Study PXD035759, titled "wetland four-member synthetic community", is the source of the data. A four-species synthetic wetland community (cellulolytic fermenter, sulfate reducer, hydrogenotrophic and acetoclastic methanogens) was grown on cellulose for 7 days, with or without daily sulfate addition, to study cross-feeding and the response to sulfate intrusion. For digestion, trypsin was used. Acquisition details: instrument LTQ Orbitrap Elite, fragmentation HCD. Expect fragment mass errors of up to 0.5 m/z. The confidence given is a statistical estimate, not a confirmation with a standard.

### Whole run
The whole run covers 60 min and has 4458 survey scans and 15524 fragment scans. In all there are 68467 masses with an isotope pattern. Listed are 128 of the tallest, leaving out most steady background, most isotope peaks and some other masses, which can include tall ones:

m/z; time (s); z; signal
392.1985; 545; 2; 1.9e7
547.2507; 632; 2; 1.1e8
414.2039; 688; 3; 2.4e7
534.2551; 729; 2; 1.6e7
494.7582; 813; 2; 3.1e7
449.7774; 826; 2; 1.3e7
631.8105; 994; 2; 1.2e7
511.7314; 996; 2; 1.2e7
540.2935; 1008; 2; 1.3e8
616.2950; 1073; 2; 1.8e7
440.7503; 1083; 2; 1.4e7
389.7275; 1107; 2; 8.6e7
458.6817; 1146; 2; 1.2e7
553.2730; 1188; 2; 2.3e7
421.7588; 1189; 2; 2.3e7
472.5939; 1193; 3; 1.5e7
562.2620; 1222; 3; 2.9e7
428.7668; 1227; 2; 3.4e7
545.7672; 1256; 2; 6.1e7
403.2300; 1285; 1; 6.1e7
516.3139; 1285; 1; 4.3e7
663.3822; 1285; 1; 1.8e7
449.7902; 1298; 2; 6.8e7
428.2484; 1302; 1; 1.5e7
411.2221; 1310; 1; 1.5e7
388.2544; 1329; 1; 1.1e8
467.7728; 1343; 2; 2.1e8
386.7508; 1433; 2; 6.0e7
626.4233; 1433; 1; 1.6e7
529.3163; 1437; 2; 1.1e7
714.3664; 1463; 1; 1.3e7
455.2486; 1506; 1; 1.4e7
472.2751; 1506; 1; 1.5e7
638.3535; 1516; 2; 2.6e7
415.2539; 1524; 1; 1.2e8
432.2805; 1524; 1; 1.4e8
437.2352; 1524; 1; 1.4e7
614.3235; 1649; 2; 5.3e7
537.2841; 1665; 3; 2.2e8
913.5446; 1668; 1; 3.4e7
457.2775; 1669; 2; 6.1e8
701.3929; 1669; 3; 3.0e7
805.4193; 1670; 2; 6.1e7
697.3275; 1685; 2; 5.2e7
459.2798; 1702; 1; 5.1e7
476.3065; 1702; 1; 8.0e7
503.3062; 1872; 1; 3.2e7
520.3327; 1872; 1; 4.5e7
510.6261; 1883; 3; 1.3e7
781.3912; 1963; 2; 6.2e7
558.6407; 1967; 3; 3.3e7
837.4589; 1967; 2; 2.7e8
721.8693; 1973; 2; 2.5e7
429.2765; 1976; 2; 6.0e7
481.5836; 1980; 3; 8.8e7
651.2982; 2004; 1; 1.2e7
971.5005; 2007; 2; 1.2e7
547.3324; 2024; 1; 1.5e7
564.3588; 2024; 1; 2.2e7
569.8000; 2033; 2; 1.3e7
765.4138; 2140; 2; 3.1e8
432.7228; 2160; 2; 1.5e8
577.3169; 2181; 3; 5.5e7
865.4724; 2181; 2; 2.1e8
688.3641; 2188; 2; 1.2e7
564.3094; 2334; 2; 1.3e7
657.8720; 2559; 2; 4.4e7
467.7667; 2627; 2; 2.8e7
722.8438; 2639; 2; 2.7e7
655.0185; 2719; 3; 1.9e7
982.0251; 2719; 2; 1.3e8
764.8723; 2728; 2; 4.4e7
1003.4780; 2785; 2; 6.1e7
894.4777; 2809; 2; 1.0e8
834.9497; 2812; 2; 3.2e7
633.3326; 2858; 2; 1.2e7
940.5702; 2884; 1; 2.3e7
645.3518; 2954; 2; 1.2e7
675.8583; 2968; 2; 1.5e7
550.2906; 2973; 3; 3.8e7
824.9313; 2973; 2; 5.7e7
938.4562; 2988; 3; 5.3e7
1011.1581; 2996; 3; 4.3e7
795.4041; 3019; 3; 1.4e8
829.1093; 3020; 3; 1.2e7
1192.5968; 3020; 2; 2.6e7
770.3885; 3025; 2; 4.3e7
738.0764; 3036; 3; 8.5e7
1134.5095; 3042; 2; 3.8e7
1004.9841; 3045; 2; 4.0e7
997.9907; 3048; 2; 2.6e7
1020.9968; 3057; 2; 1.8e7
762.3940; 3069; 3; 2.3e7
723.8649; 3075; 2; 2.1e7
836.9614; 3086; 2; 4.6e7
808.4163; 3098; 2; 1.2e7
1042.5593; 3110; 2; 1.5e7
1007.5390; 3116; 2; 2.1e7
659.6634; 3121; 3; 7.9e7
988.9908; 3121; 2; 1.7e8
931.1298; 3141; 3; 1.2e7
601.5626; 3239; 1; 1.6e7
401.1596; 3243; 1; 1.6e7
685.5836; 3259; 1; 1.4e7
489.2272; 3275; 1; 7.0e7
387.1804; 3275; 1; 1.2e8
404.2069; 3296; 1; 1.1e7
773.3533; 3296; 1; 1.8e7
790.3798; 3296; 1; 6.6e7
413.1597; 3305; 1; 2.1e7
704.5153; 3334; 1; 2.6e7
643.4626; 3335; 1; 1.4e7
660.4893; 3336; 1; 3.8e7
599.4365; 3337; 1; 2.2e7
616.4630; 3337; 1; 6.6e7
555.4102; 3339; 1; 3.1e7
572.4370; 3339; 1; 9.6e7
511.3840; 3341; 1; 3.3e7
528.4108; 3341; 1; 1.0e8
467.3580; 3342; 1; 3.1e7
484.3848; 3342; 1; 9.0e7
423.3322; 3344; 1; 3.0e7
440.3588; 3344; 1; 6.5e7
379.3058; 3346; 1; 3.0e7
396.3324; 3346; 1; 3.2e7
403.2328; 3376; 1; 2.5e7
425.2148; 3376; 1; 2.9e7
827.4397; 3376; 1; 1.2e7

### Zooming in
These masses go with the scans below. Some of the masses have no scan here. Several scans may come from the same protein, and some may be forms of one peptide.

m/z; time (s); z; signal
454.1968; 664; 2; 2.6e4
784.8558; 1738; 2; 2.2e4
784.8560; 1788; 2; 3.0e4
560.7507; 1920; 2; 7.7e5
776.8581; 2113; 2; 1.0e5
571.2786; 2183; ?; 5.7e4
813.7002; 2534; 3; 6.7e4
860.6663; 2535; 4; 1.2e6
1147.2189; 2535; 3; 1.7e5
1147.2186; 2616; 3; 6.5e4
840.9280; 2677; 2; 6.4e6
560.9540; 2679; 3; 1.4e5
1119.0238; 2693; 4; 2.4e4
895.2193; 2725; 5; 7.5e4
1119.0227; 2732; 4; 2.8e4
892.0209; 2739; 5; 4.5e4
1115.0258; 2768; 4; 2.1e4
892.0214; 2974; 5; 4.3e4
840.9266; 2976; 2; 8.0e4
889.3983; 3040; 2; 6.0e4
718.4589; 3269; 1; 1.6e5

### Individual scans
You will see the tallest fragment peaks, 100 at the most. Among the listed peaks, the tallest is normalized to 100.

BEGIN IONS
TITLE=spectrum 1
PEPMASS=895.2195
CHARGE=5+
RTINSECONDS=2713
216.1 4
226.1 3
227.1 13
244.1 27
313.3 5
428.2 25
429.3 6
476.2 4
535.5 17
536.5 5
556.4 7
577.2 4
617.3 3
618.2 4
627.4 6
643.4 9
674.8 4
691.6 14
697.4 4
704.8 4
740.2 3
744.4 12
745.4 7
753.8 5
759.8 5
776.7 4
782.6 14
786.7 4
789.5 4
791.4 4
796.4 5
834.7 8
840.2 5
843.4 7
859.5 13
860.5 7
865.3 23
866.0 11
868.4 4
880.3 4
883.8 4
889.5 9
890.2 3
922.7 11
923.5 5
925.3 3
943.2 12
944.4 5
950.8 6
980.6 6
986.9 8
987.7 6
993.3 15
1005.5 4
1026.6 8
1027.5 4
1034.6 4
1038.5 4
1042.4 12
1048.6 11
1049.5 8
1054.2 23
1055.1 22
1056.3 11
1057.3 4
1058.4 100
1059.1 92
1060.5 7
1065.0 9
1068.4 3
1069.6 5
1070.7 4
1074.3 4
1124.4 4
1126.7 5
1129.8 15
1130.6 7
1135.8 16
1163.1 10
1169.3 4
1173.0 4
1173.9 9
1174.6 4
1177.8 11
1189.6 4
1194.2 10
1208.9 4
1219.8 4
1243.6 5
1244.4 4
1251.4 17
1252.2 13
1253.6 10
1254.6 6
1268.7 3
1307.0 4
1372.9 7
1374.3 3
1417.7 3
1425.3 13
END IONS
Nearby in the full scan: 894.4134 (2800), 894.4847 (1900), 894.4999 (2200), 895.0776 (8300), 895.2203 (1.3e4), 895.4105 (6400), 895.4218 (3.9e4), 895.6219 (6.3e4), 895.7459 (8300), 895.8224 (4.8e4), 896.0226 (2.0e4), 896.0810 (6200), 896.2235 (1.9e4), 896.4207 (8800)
Proposed peptide: DQPNTSM(+15.99)SRYDANKPATYAPEFQDPSKYPSPLDTSQPVGR
Match confidence: 90%
Peak assignments:
244.1  b2
428.2  y4
865.3  y16^2
535.5  y10^2
1251.4  b22^2
782.6  y21^3
227.1  b2-NH3
859.5  y8
744.4  y7
922.7  y17^2
1177.8  b21^2
1253.6  y12
643.4  y6
834.7  b22^3
860.5  y8 iso1
745.4  y7 iso1
1254.6  y12 iso1
429.3  y4 iso1
1069.6  y10
1173.0  y21^2
1070.7  y10 iso1
216.1  a2
226.1  b2-H2O

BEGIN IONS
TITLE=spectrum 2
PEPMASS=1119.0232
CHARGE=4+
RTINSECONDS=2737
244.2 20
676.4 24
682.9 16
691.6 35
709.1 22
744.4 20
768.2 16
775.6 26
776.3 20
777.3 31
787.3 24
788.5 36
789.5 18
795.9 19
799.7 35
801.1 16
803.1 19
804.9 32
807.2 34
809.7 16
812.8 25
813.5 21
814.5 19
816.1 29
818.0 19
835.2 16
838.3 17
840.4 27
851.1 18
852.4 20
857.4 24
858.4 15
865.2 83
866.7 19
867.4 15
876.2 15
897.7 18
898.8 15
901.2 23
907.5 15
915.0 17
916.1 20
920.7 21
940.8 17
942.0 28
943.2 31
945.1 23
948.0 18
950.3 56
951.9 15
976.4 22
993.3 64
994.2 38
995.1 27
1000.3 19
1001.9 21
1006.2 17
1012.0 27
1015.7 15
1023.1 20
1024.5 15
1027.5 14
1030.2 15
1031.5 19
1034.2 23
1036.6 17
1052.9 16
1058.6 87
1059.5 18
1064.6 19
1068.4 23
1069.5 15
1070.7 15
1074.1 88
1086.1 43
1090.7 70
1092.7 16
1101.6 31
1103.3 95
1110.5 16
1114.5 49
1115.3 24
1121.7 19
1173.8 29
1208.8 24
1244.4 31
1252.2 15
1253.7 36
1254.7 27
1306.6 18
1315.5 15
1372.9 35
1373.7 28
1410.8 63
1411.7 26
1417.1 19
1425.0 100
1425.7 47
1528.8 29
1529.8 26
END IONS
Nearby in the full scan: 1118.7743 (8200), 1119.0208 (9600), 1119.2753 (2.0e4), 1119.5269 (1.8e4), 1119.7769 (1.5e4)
Proposed peptide: DQPNTSM(+15.99)SRYDANKPATYAPEFQDPSKYPSPLDTSQPVGR as its M+1 isotope
Match confidence: 55%
Lower-ranked matches: DQPNTSM(+15.99)SRYDAN(+0.98)KPATYAPEFQDPSKYPSPLDTSQPVGR - 5%; DQPN(+0.98)TSM(+15.99)SRYDANKPATYAPEFQDPSKYPSPLDTSQPVGR - 5%
Peak assignments (top candidate):
1425.0  y26^2
1074.1  b28^3
865.2  y16^2
950.3  y26^3
1114.5  parent-H2O^4
1253.7  y12
1372.9  b24^2
1528.8  b27^2
1254.7  y12 iso1
1208.8  y22^2
744.4  y7
244.2  b2
1064.6  b19^2

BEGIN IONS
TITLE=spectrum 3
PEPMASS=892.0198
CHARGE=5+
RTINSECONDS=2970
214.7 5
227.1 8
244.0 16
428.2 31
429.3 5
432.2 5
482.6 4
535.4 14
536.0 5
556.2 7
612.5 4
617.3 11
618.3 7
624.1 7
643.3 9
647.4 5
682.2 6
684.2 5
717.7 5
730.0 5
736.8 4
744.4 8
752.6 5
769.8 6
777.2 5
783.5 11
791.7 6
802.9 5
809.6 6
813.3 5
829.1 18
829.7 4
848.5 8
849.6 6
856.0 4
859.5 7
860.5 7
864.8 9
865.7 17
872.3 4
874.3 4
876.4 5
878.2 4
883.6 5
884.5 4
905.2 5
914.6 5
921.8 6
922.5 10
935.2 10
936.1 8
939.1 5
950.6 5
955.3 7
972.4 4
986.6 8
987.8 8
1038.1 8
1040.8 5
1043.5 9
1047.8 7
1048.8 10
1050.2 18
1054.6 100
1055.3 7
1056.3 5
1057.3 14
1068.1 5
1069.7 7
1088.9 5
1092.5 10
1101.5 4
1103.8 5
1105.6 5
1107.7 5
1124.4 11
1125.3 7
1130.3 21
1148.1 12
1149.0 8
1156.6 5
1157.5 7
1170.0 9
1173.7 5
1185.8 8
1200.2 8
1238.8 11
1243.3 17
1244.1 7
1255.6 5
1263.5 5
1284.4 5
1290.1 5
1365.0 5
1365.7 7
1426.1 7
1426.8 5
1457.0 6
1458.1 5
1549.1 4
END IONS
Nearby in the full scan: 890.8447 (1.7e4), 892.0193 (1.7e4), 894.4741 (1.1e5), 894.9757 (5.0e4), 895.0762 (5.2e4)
Against scan 1, this peptide measures about 16.00 Da lighter. Recurring here: scan 1's b2, y4, y7, y8, y10, y10^2, y16^2 and y17^2. Moved by the same mass, divided by the ion's charge: that scan's b21^2 to 1170.0, b22^2 to 1243.3, b22^3 to 829.1.
Proposed peptide: DQPNTSMSRYDANKPATYAPEFQDPSKYPSPLDTSQPVGR
Match confidence: 99%
Peak assignments:
1054.6  y29^3
428.2  y4
829.1  b22^3
1243.3  b22^2
244.0  b2
535.4  y10^2
1124.4  y20^2
922.5  y17^2
1048.8  y29-H2O^3 or y29-NH3^3
643.3  y6 or b6
864.8  y16^2
1170.0  b21^2
744.4  y7
986.6  y18^2
227.1  b2-NH3
859.5  y8
1069.7  y10
429.3  y4 iso1
1290.1  y23^2
1156.6  y11
972.4  y9

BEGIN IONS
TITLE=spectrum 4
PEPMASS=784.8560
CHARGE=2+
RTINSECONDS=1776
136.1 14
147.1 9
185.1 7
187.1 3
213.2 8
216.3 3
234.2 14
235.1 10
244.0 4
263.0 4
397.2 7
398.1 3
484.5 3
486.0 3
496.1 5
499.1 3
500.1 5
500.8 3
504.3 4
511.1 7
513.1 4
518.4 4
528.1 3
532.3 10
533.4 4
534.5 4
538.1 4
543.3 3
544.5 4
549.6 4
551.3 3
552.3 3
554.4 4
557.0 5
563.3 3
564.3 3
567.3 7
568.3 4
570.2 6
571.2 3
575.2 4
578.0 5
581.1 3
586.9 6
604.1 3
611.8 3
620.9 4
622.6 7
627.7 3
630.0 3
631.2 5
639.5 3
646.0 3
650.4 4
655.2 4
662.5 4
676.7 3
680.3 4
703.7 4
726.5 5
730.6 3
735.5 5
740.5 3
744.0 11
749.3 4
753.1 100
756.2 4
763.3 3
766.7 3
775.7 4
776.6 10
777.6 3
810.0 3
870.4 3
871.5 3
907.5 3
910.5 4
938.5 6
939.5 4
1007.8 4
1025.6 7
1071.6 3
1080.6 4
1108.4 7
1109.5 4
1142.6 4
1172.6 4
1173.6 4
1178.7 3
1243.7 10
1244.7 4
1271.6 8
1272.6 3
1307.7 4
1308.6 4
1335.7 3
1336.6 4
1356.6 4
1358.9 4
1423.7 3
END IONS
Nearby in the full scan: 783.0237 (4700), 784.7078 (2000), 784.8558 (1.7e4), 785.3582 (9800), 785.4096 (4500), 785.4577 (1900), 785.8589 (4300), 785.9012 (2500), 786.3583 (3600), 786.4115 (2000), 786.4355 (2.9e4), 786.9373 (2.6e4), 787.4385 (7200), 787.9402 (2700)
Proposed peptide: VYQDRFESM(+15.99)YSK
Match confidence: 99%
Peak assignments:
136.1  imm. Y
234.2  y2
532.3  y8^2
776.6  parent-NH3^2
147.1  y1
1025.6  b8
397.2  y3
938.5  b7
631.2  y5
939.5  b7 iso1
1172.6  b9
910.5  a7
1335.7  b10

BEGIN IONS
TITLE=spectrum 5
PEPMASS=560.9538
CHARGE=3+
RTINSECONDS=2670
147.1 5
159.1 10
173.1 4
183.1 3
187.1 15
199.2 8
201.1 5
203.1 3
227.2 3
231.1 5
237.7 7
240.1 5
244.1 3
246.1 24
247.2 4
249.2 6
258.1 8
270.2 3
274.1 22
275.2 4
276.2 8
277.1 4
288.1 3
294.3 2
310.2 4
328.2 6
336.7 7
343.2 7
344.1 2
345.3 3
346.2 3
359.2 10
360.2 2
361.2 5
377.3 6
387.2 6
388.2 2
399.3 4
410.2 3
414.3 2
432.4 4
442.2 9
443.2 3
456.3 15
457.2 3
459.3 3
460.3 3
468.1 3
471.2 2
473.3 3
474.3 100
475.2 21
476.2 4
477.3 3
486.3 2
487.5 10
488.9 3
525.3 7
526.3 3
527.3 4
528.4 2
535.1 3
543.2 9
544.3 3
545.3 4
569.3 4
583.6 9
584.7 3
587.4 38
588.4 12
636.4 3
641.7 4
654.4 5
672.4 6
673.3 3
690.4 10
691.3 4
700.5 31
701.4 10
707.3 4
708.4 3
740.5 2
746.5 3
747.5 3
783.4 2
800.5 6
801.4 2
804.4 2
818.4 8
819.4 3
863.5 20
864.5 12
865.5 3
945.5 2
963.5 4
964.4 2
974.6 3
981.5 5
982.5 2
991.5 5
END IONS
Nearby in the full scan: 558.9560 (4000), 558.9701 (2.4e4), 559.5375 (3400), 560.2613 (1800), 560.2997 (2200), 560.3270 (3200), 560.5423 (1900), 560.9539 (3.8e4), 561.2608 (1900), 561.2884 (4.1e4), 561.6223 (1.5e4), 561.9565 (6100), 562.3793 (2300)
Proposed peptide: SWSVTEQYLIPTEK
Match confidence: 99%
Peak assignments:
474.3  y4
587.4  y5
700.5  y6
246.1  a2
274.1  b2
475.2  y4 iso1
863.5  y7
456.3  y4-H2O
588.4  y5 iso1
864.5  y7 iso1
159.1  imm. W
487.5  y8-H2O^2
701.4  y6 iso1
359.2  y3-H2O
690.4  b6
442.2  b4-H2O
543.2  b5-H2O
276.2  y2
818.4  b7
343.2  b3-H2O
377.3  y3
672.4  b6-H2O
361.2  b3
981.5  b8
147.1  y1
991.5  y8
569.3  y5-H2O
691.3  b6 iso1
460.3  b4
673.3  b6-H2O iso1
443.2  b4-H2O iso1
544.3  b5-H2O iso1
819.4  b7 iso1
982.5  b8 iso1

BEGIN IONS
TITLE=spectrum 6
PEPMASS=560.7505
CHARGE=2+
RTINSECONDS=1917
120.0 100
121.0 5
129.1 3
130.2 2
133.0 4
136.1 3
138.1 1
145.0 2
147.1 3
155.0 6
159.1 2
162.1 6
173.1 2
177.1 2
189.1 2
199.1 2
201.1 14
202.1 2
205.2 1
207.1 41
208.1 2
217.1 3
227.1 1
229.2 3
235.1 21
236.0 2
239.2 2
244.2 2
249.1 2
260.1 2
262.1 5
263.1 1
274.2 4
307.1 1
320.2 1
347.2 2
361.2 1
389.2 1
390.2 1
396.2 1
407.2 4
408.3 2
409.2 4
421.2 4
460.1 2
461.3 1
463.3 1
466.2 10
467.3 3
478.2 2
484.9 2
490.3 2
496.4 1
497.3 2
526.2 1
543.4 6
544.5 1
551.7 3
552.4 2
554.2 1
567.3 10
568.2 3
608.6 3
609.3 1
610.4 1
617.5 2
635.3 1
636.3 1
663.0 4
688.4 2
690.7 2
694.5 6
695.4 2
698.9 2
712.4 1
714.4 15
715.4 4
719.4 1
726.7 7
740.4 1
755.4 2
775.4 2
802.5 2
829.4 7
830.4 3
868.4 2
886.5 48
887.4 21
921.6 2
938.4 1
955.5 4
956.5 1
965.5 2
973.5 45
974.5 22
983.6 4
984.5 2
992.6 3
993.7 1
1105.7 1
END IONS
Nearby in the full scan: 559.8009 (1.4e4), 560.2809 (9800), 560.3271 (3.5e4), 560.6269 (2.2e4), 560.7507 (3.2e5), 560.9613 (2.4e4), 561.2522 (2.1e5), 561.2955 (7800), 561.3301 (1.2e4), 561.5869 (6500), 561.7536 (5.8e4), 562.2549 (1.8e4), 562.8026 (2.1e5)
Proposed peptide: FSGDFTGFDK
Match confidence: 99%
Peak assignments:
886.5  y8
973.5  y9
207.1  a2
235.1  b2
887.4  y8 iso1
714.4  y6
466.2  y4
567.3  y5
829.4  y7
262.1  y2
715.4  y6 iso1
955.5  y9-H2O
407.2  b4
274.2  b3-H2O
409.2  y3
147.1  y1
129.1  y1-H2O
551.7  parent-H2O^2
217.1  b2-H2O
568.2  y5 iso1
830.4  y7 iso1
467.3  y4 iso1

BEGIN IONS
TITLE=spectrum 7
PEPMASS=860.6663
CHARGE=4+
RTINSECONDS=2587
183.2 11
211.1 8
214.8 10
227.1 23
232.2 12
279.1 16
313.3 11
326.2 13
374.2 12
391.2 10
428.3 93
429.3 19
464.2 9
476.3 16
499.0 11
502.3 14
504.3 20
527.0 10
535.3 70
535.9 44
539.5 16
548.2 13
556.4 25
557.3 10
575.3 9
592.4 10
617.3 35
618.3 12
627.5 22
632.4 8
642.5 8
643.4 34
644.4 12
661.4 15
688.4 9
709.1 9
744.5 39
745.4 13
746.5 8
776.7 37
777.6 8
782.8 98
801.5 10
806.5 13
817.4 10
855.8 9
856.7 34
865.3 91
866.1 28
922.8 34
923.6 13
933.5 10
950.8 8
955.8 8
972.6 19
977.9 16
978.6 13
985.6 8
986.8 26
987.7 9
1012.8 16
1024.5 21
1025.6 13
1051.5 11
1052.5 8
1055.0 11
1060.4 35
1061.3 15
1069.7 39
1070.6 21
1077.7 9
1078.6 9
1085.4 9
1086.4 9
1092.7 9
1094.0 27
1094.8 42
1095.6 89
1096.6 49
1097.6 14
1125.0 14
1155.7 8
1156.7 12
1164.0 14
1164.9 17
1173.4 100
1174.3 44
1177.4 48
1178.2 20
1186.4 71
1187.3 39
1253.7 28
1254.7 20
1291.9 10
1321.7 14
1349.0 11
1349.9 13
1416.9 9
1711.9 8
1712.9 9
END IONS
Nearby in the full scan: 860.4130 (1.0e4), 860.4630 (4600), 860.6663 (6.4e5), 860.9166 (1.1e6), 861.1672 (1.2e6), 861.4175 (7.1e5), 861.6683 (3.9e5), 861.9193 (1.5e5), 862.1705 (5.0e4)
Compared with scan 3, the neutral mass is about 1016.43 Da lighter. Recurring here: that scan's y7, y9, y10, y10^2, y11, y16^2, y17^2 and y18^2.
Proposed peptide: YDANKPATYAPEFQDPSKYPSPLDTSQPVGR
Match confidence: 99%
Peak assignments:
1173.4  y21^2
782.8  y21^3
428.3  y4
865.3  y16^2
1095.6  b10
1186.4  b21^2
535.3  y10^2
1096.6  b10 iso1
744.5  y7
1069.7  y10
1060.4  y19^2
643.4  y6
922.8  y17^2
1253.7  y12
1094.0  b19^2
986.8  y18^2
556.4  y5
627.5  y12^2
1024.5  b9
1070.6  y10 iso1
1254.7  y12 iso1
429.3  y4 iso1
972.6  y9
279.1  b2
1012.8  b18^2
661.4  b12^2 or a6
1321.7  b12
1125.0  y20^2
745.4  y7 iso1
1025.6  b9 iso1
232.2  y2
644.4  y6 iso1
1156.7  y11
313.3  y3-H2O
1349.0  b24^2
592.4  b5
214.8  y4^2
557.3  y5 iso1
933.5  b25^3
709.1  y13^2
464.2  b4
1416.9  y13
575.3  b5-NH3
1711.9  b15 or y16-NH3

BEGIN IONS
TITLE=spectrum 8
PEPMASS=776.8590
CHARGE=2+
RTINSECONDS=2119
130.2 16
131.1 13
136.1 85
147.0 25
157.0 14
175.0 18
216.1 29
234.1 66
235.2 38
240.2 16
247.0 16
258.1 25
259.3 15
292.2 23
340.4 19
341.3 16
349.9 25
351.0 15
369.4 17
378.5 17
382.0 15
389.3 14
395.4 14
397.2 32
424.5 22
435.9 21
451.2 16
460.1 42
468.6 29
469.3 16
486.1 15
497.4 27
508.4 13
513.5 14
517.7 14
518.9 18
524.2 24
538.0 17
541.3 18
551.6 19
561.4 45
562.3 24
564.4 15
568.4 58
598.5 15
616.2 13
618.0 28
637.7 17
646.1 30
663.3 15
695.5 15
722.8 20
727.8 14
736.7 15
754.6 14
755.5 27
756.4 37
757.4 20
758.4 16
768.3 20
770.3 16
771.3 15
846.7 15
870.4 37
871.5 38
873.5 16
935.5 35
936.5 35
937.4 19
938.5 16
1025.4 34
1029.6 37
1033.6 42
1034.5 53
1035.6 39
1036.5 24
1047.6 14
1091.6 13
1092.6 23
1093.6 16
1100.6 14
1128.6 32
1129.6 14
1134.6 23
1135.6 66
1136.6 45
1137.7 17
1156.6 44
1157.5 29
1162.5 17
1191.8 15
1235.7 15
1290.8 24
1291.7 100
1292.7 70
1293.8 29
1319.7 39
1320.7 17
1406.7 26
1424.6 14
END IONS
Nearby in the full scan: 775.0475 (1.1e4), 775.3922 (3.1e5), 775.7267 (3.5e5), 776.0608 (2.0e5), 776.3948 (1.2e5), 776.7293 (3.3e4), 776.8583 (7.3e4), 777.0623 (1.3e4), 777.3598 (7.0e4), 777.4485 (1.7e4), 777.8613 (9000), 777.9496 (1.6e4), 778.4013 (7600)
Compared with scan 4, this peptide measures about 15.99 Da lighter. The peaks in common include that scan's b8, y1, y2 and y3. Moved by the same mass, divided by the ion's charge: that scan's b9 to 1156.6, b10 to 1319.7, y8^2 to 524.2.
Proposed peptide: VYQDRFESMYSK
Match confidence: 99%
Peak assignments:
136.1  imm. Y
234.1  y2
1156.6  b9
1319.7  b10
1025.4  b8
397.2  y3
646.1  y10^2
1157.5  b9 iso1
216.1  y2-H2O
1406.7  b11
147.0  y1
524.2  y8^2
1320.7  b10 iso1
1162.5  y9
1047.6  y8

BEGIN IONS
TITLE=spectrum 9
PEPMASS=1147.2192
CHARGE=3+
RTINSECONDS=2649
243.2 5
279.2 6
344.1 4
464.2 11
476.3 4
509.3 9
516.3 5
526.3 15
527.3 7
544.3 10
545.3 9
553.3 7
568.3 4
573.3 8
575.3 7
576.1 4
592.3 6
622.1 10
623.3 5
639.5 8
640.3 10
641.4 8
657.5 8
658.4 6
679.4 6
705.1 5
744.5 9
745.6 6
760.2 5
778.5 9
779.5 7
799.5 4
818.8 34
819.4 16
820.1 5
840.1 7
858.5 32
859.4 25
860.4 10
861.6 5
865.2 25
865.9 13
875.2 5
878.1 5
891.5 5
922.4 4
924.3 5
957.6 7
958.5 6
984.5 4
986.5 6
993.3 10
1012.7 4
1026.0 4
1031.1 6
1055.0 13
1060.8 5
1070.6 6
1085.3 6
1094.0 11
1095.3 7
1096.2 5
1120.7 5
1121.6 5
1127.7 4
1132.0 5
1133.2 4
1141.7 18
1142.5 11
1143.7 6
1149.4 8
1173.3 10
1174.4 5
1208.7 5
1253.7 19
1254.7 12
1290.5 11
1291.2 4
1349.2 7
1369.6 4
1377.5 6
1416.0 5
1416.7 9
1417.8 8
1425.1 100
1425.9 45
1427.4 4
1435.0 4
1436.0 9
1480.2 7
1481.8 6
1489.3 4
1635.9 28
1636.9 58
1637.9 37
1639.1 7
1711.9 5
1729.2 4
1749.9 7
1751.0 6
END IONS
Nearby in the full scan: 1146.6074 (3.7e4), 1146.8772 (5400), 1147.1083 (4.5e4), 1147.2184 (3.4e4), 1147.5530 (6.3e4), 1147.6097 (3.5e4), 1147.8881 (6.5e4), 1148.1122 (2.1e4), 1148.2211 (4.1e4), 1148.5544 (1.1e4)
Same neutral mass as scan 7, in a different charge state. The peaks in common include scan 7's b18^2, b19^2, y7, y12, y13, y16^2, y18^2 and y21^2.
Proposed peptide: YDANKPATYAPEFQDPSKYPSPLDTSQPVGR
Match confidence: 98%
Peak assignments:
1425.1  y26^2
865.2  y16^2
1253.7  y12
1254.7  y12 iso1
1094.0  b19^2
1290.5  y23^2
464.2  b4
1173.3  y21^2
744.5  y7
1416.7  y13
1417.8  y13 iso1
575.3  b5-NH3
592.3  b5
279.2  b2
745.6  y7 iso1
986.5  y18^2
1208.7  y22^2
1012.7  b18^2
1291.2  b23^2

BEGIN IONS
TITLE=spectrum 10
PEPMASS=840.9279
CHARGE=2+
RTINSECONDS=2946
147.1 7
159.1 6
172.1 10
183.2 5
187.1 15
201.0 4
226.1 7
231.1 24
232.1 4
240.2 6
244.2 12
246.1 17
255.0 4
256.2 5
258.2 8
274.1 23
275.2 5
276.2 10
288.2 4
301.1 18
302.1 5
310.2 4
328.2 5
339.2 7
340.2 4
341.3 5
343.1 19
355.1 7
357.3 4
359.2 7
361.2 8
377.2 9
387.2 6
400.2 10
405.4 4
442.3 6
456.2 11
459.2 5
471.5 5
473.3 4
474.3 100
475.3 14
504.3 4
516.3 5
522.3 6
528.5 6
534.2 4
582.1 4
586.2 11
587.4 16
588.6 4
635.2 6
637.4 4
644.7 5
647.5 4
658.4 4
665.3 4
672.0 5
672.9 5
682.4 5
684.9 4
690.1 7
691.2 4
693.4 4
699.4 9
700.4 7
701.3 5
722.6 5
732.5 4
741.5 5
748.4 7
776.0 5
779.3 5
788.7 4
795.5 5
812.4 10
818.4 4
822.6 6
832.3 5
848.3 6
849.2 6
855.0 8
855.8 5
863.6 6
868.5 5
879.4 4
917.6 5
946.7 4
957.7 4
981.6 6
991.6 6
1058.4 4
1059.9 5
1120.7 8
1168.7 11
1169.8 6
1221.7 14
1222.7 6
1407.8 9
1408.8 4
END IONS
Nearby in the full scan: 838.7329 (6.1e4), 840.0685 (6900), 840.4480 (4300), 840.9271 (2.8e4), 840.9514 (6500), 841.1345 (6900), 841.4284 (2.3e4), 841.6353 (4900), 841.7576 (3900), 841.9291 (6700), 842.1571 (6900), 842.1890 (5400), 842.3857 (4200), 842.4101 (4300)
Same neutral mass as scan 5, at another charge, but 5 min later. The peaks in common include that scan's b3, b7, y1, y2, y3, y4, y5 and y8.
Proposed peptide: SWSVTEQYLIPTEK
Match confidence: 99%
Peak assignments:
474.3  y4
274.1  b2
343.1  b3-H2O
246.1  a2
587.4  y5
1221.7  y10
475.3  y4 iso1
456.2  y4-H2O
276.2  y2
1407.8  y12
377.2  y3
258.2  y2-H2O
1120.7  y9
361.2  b3
147.1  y1
359.2  y3-H2O
442.3  b4-H2O
1222.7  y10 iso1
991.6  y8
159.1  imm. W
256.2  b2-H2O
682.4  y6-H2O
1408.8  y12 iso1
818.4  b7

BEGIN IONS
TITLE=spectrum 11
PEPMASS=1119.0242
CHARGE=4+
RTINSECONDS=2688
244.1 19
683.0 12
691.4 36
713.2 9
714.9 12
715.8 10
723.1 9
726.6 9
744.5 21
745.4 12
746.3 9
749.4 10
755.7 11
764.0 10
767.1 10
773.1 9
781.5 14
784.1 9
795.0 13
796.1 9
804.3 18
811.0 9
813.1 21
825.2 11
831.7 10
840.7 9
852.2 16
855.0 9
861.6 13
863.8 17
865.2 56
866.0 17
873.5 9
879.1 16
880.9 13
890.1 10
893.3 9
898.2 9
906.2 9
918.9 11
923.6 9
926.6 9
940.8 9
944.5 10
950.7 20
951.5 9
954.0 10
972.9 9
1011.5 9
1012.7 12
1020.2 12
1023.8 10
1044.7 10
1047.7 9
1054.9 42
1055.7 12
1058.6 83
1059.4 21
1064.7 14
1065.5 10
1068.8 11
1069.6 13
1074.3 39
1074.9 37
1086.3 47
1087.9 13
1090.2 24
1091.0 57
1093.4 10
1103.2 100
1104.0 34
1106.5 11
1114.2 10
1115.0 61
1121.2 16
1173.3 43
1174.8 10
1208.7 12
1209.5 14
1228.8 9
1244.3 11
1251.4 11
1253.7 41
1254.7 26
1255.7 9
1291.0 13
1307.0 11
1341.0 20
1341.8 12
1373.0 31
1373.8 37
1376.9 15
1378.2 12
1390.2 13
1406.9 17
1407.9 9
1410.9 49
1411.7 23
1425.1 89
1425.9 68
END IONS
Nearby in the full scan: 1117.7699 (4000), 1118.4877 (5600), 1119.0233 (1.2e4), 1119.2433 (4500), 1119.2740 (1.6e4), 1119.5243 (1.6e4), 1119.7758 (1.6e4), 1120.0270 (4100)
Proposed peptide: DQPNTSM(+15.99)SRYDANKPATYAPEFQDPSKYPSPLDTSQPVGR as its M+1 isotope
Match confidence: 85%
Peak assignments:
1425.1  y26^2
865.2  y16^2
1173.3  y21^2
1054.9  y29^3
1253.7  y12
1373.0  b24^2
1254.7  y12 iso1
813.1  b14^2
744.5  y7
1341.0  y24^2
244.1  b2
1064.7  b19^2
1069.6  y10
861.6  b15^2
1208.7  y22^2
745.4  y7 iso1
1251.4  b22^2

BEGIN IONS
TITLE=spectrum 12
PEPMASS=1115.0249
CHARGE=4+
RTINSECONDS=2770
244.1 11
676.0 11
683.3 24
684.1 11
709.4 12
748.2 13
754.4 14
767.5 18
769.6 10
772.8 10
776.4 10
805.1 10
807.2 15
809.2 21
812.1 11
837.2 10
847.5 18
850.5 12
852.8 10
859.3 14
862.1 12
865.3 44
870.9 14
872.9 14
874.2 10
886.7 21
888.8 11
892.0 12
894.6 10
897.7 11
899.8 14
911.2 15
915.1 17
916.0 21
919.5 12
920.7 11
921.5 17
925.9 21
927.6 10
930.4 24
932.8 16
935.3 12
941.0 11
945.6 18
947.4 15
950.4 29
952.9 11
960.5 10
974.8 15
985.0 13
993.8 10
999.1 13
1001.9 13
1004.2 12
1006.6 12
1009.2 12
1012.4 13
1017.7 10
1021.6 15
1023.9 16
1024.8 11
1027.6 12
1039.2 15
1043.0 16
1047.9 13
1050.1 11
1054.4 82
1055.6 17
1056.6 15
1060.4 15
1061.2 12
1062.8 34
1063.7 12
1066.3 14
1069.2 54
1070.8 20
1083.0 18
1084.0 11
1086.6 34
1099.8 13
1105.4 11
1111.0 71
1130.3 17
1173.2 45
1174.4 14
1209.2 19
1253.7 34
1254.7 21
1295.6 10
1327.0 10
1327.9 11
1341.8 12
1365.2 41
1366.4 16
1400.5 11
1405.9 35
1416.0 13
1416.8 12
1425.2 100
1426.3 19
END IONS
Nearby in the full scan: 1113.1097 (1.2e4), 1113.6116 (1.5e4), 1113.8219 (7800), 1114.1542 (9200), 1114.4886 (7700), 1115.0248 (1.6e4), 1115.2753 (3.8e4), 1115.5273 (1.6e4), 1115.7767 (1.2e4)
Proposed peptide: DQPNTSMSRYDANKPATYAPEFQDPSKYPSPLDTSQPVGR as its M+1 isotope
Match confidence: 70%
Lower-ranked matches: DQPNTSMSRYDANKPATYAPEFQ(+0.98)DPSKYPSPLDTSQPVGR - 10%
Peak assignments (top candidate):
1054.4  y29^3
1173.2  y21^2
865.3  y16^2
1253.7  y12
1254.7  y12 iso1
859.3  y8
244.1  b2
805.1  b14^2
1295.6  b11

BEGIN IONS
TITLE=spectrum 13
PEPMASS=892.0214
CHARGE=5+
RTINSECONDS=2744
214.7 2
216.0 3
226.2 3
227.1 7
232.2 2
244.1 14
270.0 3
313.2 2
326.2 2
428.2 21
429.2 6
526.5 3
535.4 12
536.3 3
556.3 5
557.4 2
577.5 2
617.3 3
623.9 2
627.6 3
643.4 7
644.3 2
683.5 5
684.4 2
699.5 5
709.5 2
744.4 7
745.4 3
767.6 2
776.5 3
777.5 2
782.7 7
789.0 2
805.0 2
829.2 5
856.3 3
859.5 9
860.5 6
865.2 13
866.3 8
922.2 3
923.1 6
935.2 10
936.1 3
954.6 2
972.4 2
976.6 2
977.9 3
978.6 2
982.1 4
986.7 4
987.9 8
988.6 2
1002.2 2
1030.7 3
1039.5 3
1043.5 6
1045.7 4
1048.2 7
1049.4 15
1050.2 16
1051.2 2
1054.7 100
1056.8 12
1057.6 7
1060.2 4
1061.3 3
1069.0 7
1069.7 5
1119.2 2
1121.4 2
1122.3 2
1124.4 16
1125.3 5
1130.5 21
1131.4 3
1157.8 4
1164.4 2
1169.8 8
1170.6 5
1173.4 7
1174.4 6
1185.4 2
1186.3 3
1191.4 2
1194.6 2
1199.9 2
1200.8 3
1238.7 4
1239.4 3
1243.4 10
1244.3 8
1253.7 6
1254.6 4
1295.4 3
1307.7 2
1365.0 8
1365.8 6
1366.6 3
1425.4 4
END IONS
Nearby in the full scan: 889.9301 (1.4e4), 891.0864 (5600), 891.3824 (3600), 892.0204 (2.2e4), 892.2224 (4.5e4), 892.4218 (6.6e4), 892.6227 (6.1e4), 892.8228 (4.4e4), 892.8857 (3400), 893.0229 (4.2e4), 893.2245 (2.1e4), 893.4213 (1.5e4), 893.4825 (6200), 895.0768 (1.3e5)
Same precursor as scan 3, but 4 min earlier. Shared peaks include scan 3's b22^2, y4, y7, y8, y10, y10^2, y16^2 and y29^3.
Proposed peptide: DQPNTSMSRYDANKPATYAPEFQDPSKYPSPLDTSQPVGR
Match confidence: 99%
Peak assignments:
1054.7  y29^3
428.2  y4
1124.4  y20^2 or b30-NH3^3
244.1  b2
865.2  y16^2
535.4  y10^2
1056.8  b19^2
1243.4  b22^2
859.5  y8
1365.0  b24^2
1169.8  b21^2
227.1  b2-NH3
744.4  y7
860.5  y8 iso1
1253.7  y12
429.2  y4 iso1
1069.7  y10
1254.6  y12 iso1
745.4  y7 iso1
226.2  b2-H2O
232.2  y2

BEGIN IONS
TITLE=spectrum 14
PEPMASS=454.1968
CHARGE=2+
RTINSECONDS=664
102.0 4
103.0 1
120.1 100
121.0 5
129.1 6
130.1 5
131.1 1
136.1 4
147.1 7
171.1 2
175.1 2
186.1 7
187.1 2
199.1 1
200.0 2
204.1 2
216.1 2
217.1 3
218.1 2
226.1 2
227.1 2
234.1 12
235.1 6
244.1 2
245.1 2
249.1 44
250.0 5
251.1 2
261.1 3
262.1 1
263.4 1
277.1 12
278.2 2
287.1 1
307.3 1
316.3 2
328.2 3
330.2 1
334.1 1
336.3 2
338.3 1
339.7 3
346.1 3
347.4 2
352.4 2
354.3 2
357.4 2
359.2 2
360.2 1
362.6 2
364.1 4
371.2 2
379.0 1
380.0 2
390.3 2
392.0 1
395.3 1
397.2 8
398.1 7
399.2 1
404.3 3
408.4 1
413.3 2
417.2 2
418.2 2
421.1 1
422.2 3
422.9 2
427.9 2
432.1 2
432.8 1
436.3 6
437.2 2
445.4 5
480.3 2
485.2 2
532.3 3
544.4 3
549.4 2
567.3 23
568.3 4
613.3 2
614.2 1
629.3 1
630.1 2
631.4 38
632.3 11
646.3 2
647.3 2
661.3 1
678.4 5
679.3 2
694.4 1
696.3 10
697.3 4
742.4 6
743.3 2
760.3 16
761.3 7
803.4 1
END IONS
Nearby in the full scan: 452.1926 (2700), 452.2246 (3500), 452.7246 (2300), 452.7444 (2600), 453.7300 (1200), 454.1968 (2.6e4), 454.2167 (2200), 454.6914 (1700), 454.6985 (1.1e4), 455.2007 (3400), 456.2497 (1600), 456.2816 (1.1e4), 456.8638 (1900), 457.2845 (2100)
Compared with scan 4, this peptide measures about 661.32 Da lighter. Shared peaks include that scan's y1, y2, y3 and y5. Moved by the same mass: that scan's b7 to 277.1 (b2 here), b8 to 364.1 (b3 here).
Proposed peptide: FESM(+15.99)YSK
Match confidence: 99%
Peak assignments:
249.1  a2
631.4  y5
760.3  y6
234.1  y2
277.1  b2
632.3  y5 iso1
397.2  y3
147.1  y1
761.3  b6
129.1  y1-H2O
742.4  y6-H2O
364.1  b3
136.1  imm. Y
217.1  y2-NH3
544.4  y4
346.1  b3-H2O
613.3  y5-H2O

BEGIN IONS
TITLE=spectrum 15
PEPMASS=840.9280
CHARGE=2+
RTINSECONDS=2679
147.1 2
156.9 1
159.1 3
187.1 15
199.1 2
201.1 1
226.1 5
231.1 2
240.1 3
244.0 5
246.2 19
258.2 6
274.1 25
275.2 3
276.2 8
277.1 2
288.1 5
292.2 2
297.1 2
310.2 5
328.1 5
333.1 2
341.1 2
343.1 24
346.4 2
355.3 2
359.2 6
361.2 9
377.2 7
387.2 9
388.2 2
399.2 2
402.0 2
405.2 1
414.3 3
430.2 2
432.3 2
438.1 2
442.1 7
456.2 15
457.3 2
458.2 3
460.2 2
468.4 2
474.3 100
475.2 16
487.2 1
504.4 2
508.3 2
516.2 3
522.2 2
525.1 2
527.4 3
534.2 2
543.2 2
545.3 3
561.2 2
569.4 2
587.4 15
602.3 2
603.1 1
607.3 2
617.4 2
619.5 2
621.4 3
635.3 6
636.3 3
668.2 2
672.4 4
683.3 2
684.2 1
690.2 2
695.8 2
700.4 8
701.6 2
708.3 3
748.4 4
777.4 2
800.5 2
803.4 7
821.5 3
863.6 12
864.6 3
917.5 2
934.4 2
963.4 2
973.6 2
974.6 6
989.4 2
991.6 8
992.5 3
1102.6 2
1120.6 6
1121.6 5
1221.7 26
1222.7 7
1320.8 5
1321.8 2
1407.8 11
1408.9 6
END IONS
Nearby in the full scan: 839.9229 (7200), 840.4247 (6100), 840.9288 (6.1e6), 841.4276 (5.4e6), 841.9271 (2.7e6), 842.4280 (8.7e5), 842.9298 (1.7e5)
Same precursor as scan 10, but 4 min earlier. Recurring here: that scan's y2, y3, y4, y5, y8, y9, y10 and y12.
Proposed peptide: SWSVTEQYLIPTEK
Match confidence: 99%
Peak assignments:
474.3  y4
1221.7  y10
274.1  b2
343.1  b3-H2O
246.2  a2
475.2  y4 iso1
587.4  y5
456.2  y4-H2O
863.6  y7
1407.8  y12
361.2  b3
276.2  y2
991.6  y8
700.4  y6
377.2  y3
1222.7  y10 iso1
359.2  y3-H2O
258.2  y2-H2O
974.6  y8-NH3
1408.9  y12 iso1
1120.6  y9
1320.8  y11
672.4  b6-H2O
864.6  y7 iso1
159.1  imm. W
992.5  y8 iso1
147.1  y1
690.2  b6
543.2  b5-H2O
1321.8  y11 iso1

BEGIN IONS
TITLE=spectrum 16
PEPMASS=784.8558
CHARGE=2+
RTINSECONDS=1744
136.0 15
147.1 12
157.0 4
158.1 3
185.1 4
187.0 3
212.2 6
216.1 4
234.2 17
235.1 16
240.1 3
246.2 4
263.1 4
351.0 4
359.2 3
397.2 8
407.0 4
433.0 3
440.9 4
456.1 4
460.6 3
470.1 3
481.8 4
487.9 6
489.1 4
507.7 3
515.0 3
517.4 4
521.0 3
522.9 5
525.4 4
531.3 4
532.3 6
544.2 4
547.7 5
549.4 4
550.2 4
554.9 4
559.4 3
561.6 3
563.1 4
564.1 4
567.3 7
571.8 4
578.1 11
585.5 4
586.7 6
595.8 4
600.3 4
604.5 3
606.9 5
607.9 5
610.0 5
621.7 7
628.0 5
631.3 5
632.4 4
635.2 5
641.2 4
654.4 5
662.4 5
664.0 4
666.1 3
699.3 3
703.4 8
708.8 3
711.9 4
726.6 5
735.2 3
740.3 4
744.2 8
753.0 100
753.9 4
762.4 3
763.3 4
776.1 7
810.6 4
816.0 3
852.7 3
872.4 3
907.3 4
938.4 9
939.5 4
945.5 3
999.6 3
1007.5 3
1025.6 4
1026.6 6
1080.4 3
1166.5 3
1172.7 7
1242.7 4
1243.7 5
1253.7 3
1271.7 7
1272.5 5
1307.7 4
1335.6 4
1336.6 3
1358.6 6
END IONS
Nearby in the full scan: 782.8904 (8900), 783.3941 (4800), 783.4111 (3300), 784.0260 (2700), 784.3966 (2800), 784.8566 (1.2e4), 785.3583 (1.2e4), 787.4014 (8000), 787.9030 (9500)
The same precursor as scan 4. Shared peaks include scan 4's b7, b10, y1, y2, y3 and y5.
Proposed peptide: VYQDRFESM(+15.99)YSK
Match confidence: 99%
Peak assignments:
234.2  y2
136.0  imm. Y
147.1  y1
938.4  b7
397.2  y3
631.3  y5
662.4  b5
939.5  b7 iso1
263.1  b2
1335.6  b10
544.2  y4
216.1  y2-H2O
1007.5  b8-H2O
1336.6  b10 iso1

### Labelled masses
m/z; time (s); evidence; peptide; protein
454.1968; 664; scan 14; FESM(+15.99)YSK; celCCF
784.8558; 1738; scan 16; VYQDRFESM(+15.99)YSK; celCCF
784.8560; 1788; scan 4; VYQDRFESM(+15.99)YSK; celCCF
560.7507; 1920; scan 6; FSGDFTGFDK; celCCF
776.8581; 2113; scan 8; VYQDRFESMYSK; celCCF
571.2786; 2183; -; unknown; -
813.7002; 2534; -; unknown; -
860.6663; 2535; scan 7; YDANKPATYAPEFQDPSKYPSPLDTSQPVGR; celCCF
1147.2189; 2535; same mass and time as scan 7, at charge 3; YDANKPATYAPEFQDPSKYPSPLDTSQPVGR; celCCF
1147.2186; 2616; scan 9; YDANKPATYAPEFQDPSKYPSPLDTSQPVGR; celCCF
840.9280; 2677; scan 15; SWSVTEQYLIPTEK; celCCF
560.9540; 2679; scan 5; SWSVTEQYLIPTEK; celCCF
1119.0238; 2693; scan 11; DQPNTSM(+15.99)SRYDANKPATYAPEFQDPSKYPSPLDTSQPVGR as its M+1 isotope; celCCF
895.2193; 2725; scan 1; DQPNTSM(+15.99)SRYDANKPATYAPEFQDPSKYPSPLDTSQPVGR; celCCF
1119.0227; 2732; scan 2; DQPNTSM(+15.99)SRYDANKPATYAPEFQDPSKYPSPLDTSQPVGR as its M+1 isotope (uncertain); celCCF, if the peptide is right
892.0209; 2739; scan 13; DQPNTSMSRYDANKPATYAPEFQDPSKYPSPLDTSQPVGR; celCCF
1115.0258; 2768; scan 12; DQPNTSMSRYDANKPATYAPEFQDPSKYPSPLDTSQPVGR as its M+1 isotope (uncertain); celCCF
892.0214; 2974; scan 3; DQPNTSMSRYDANKPATYAPEFQDPSKYPSPLDTSQPVGR; celCCF
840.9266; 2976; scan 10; SWSVTEQYLIPTEK; celCCF
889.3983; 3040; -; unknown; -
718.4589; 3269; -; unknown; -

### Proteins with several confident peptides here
- Scans 1, 3, 4, 5, 6, 7, 8, 9, 10, 11, 12, 13, 14, 15 and 16: 6 peptides of Endoglucanase F (celCCF, P37698). These scans cover residues 37-48 and 99-162 of its 722 residues. Scan 2 may belong here too.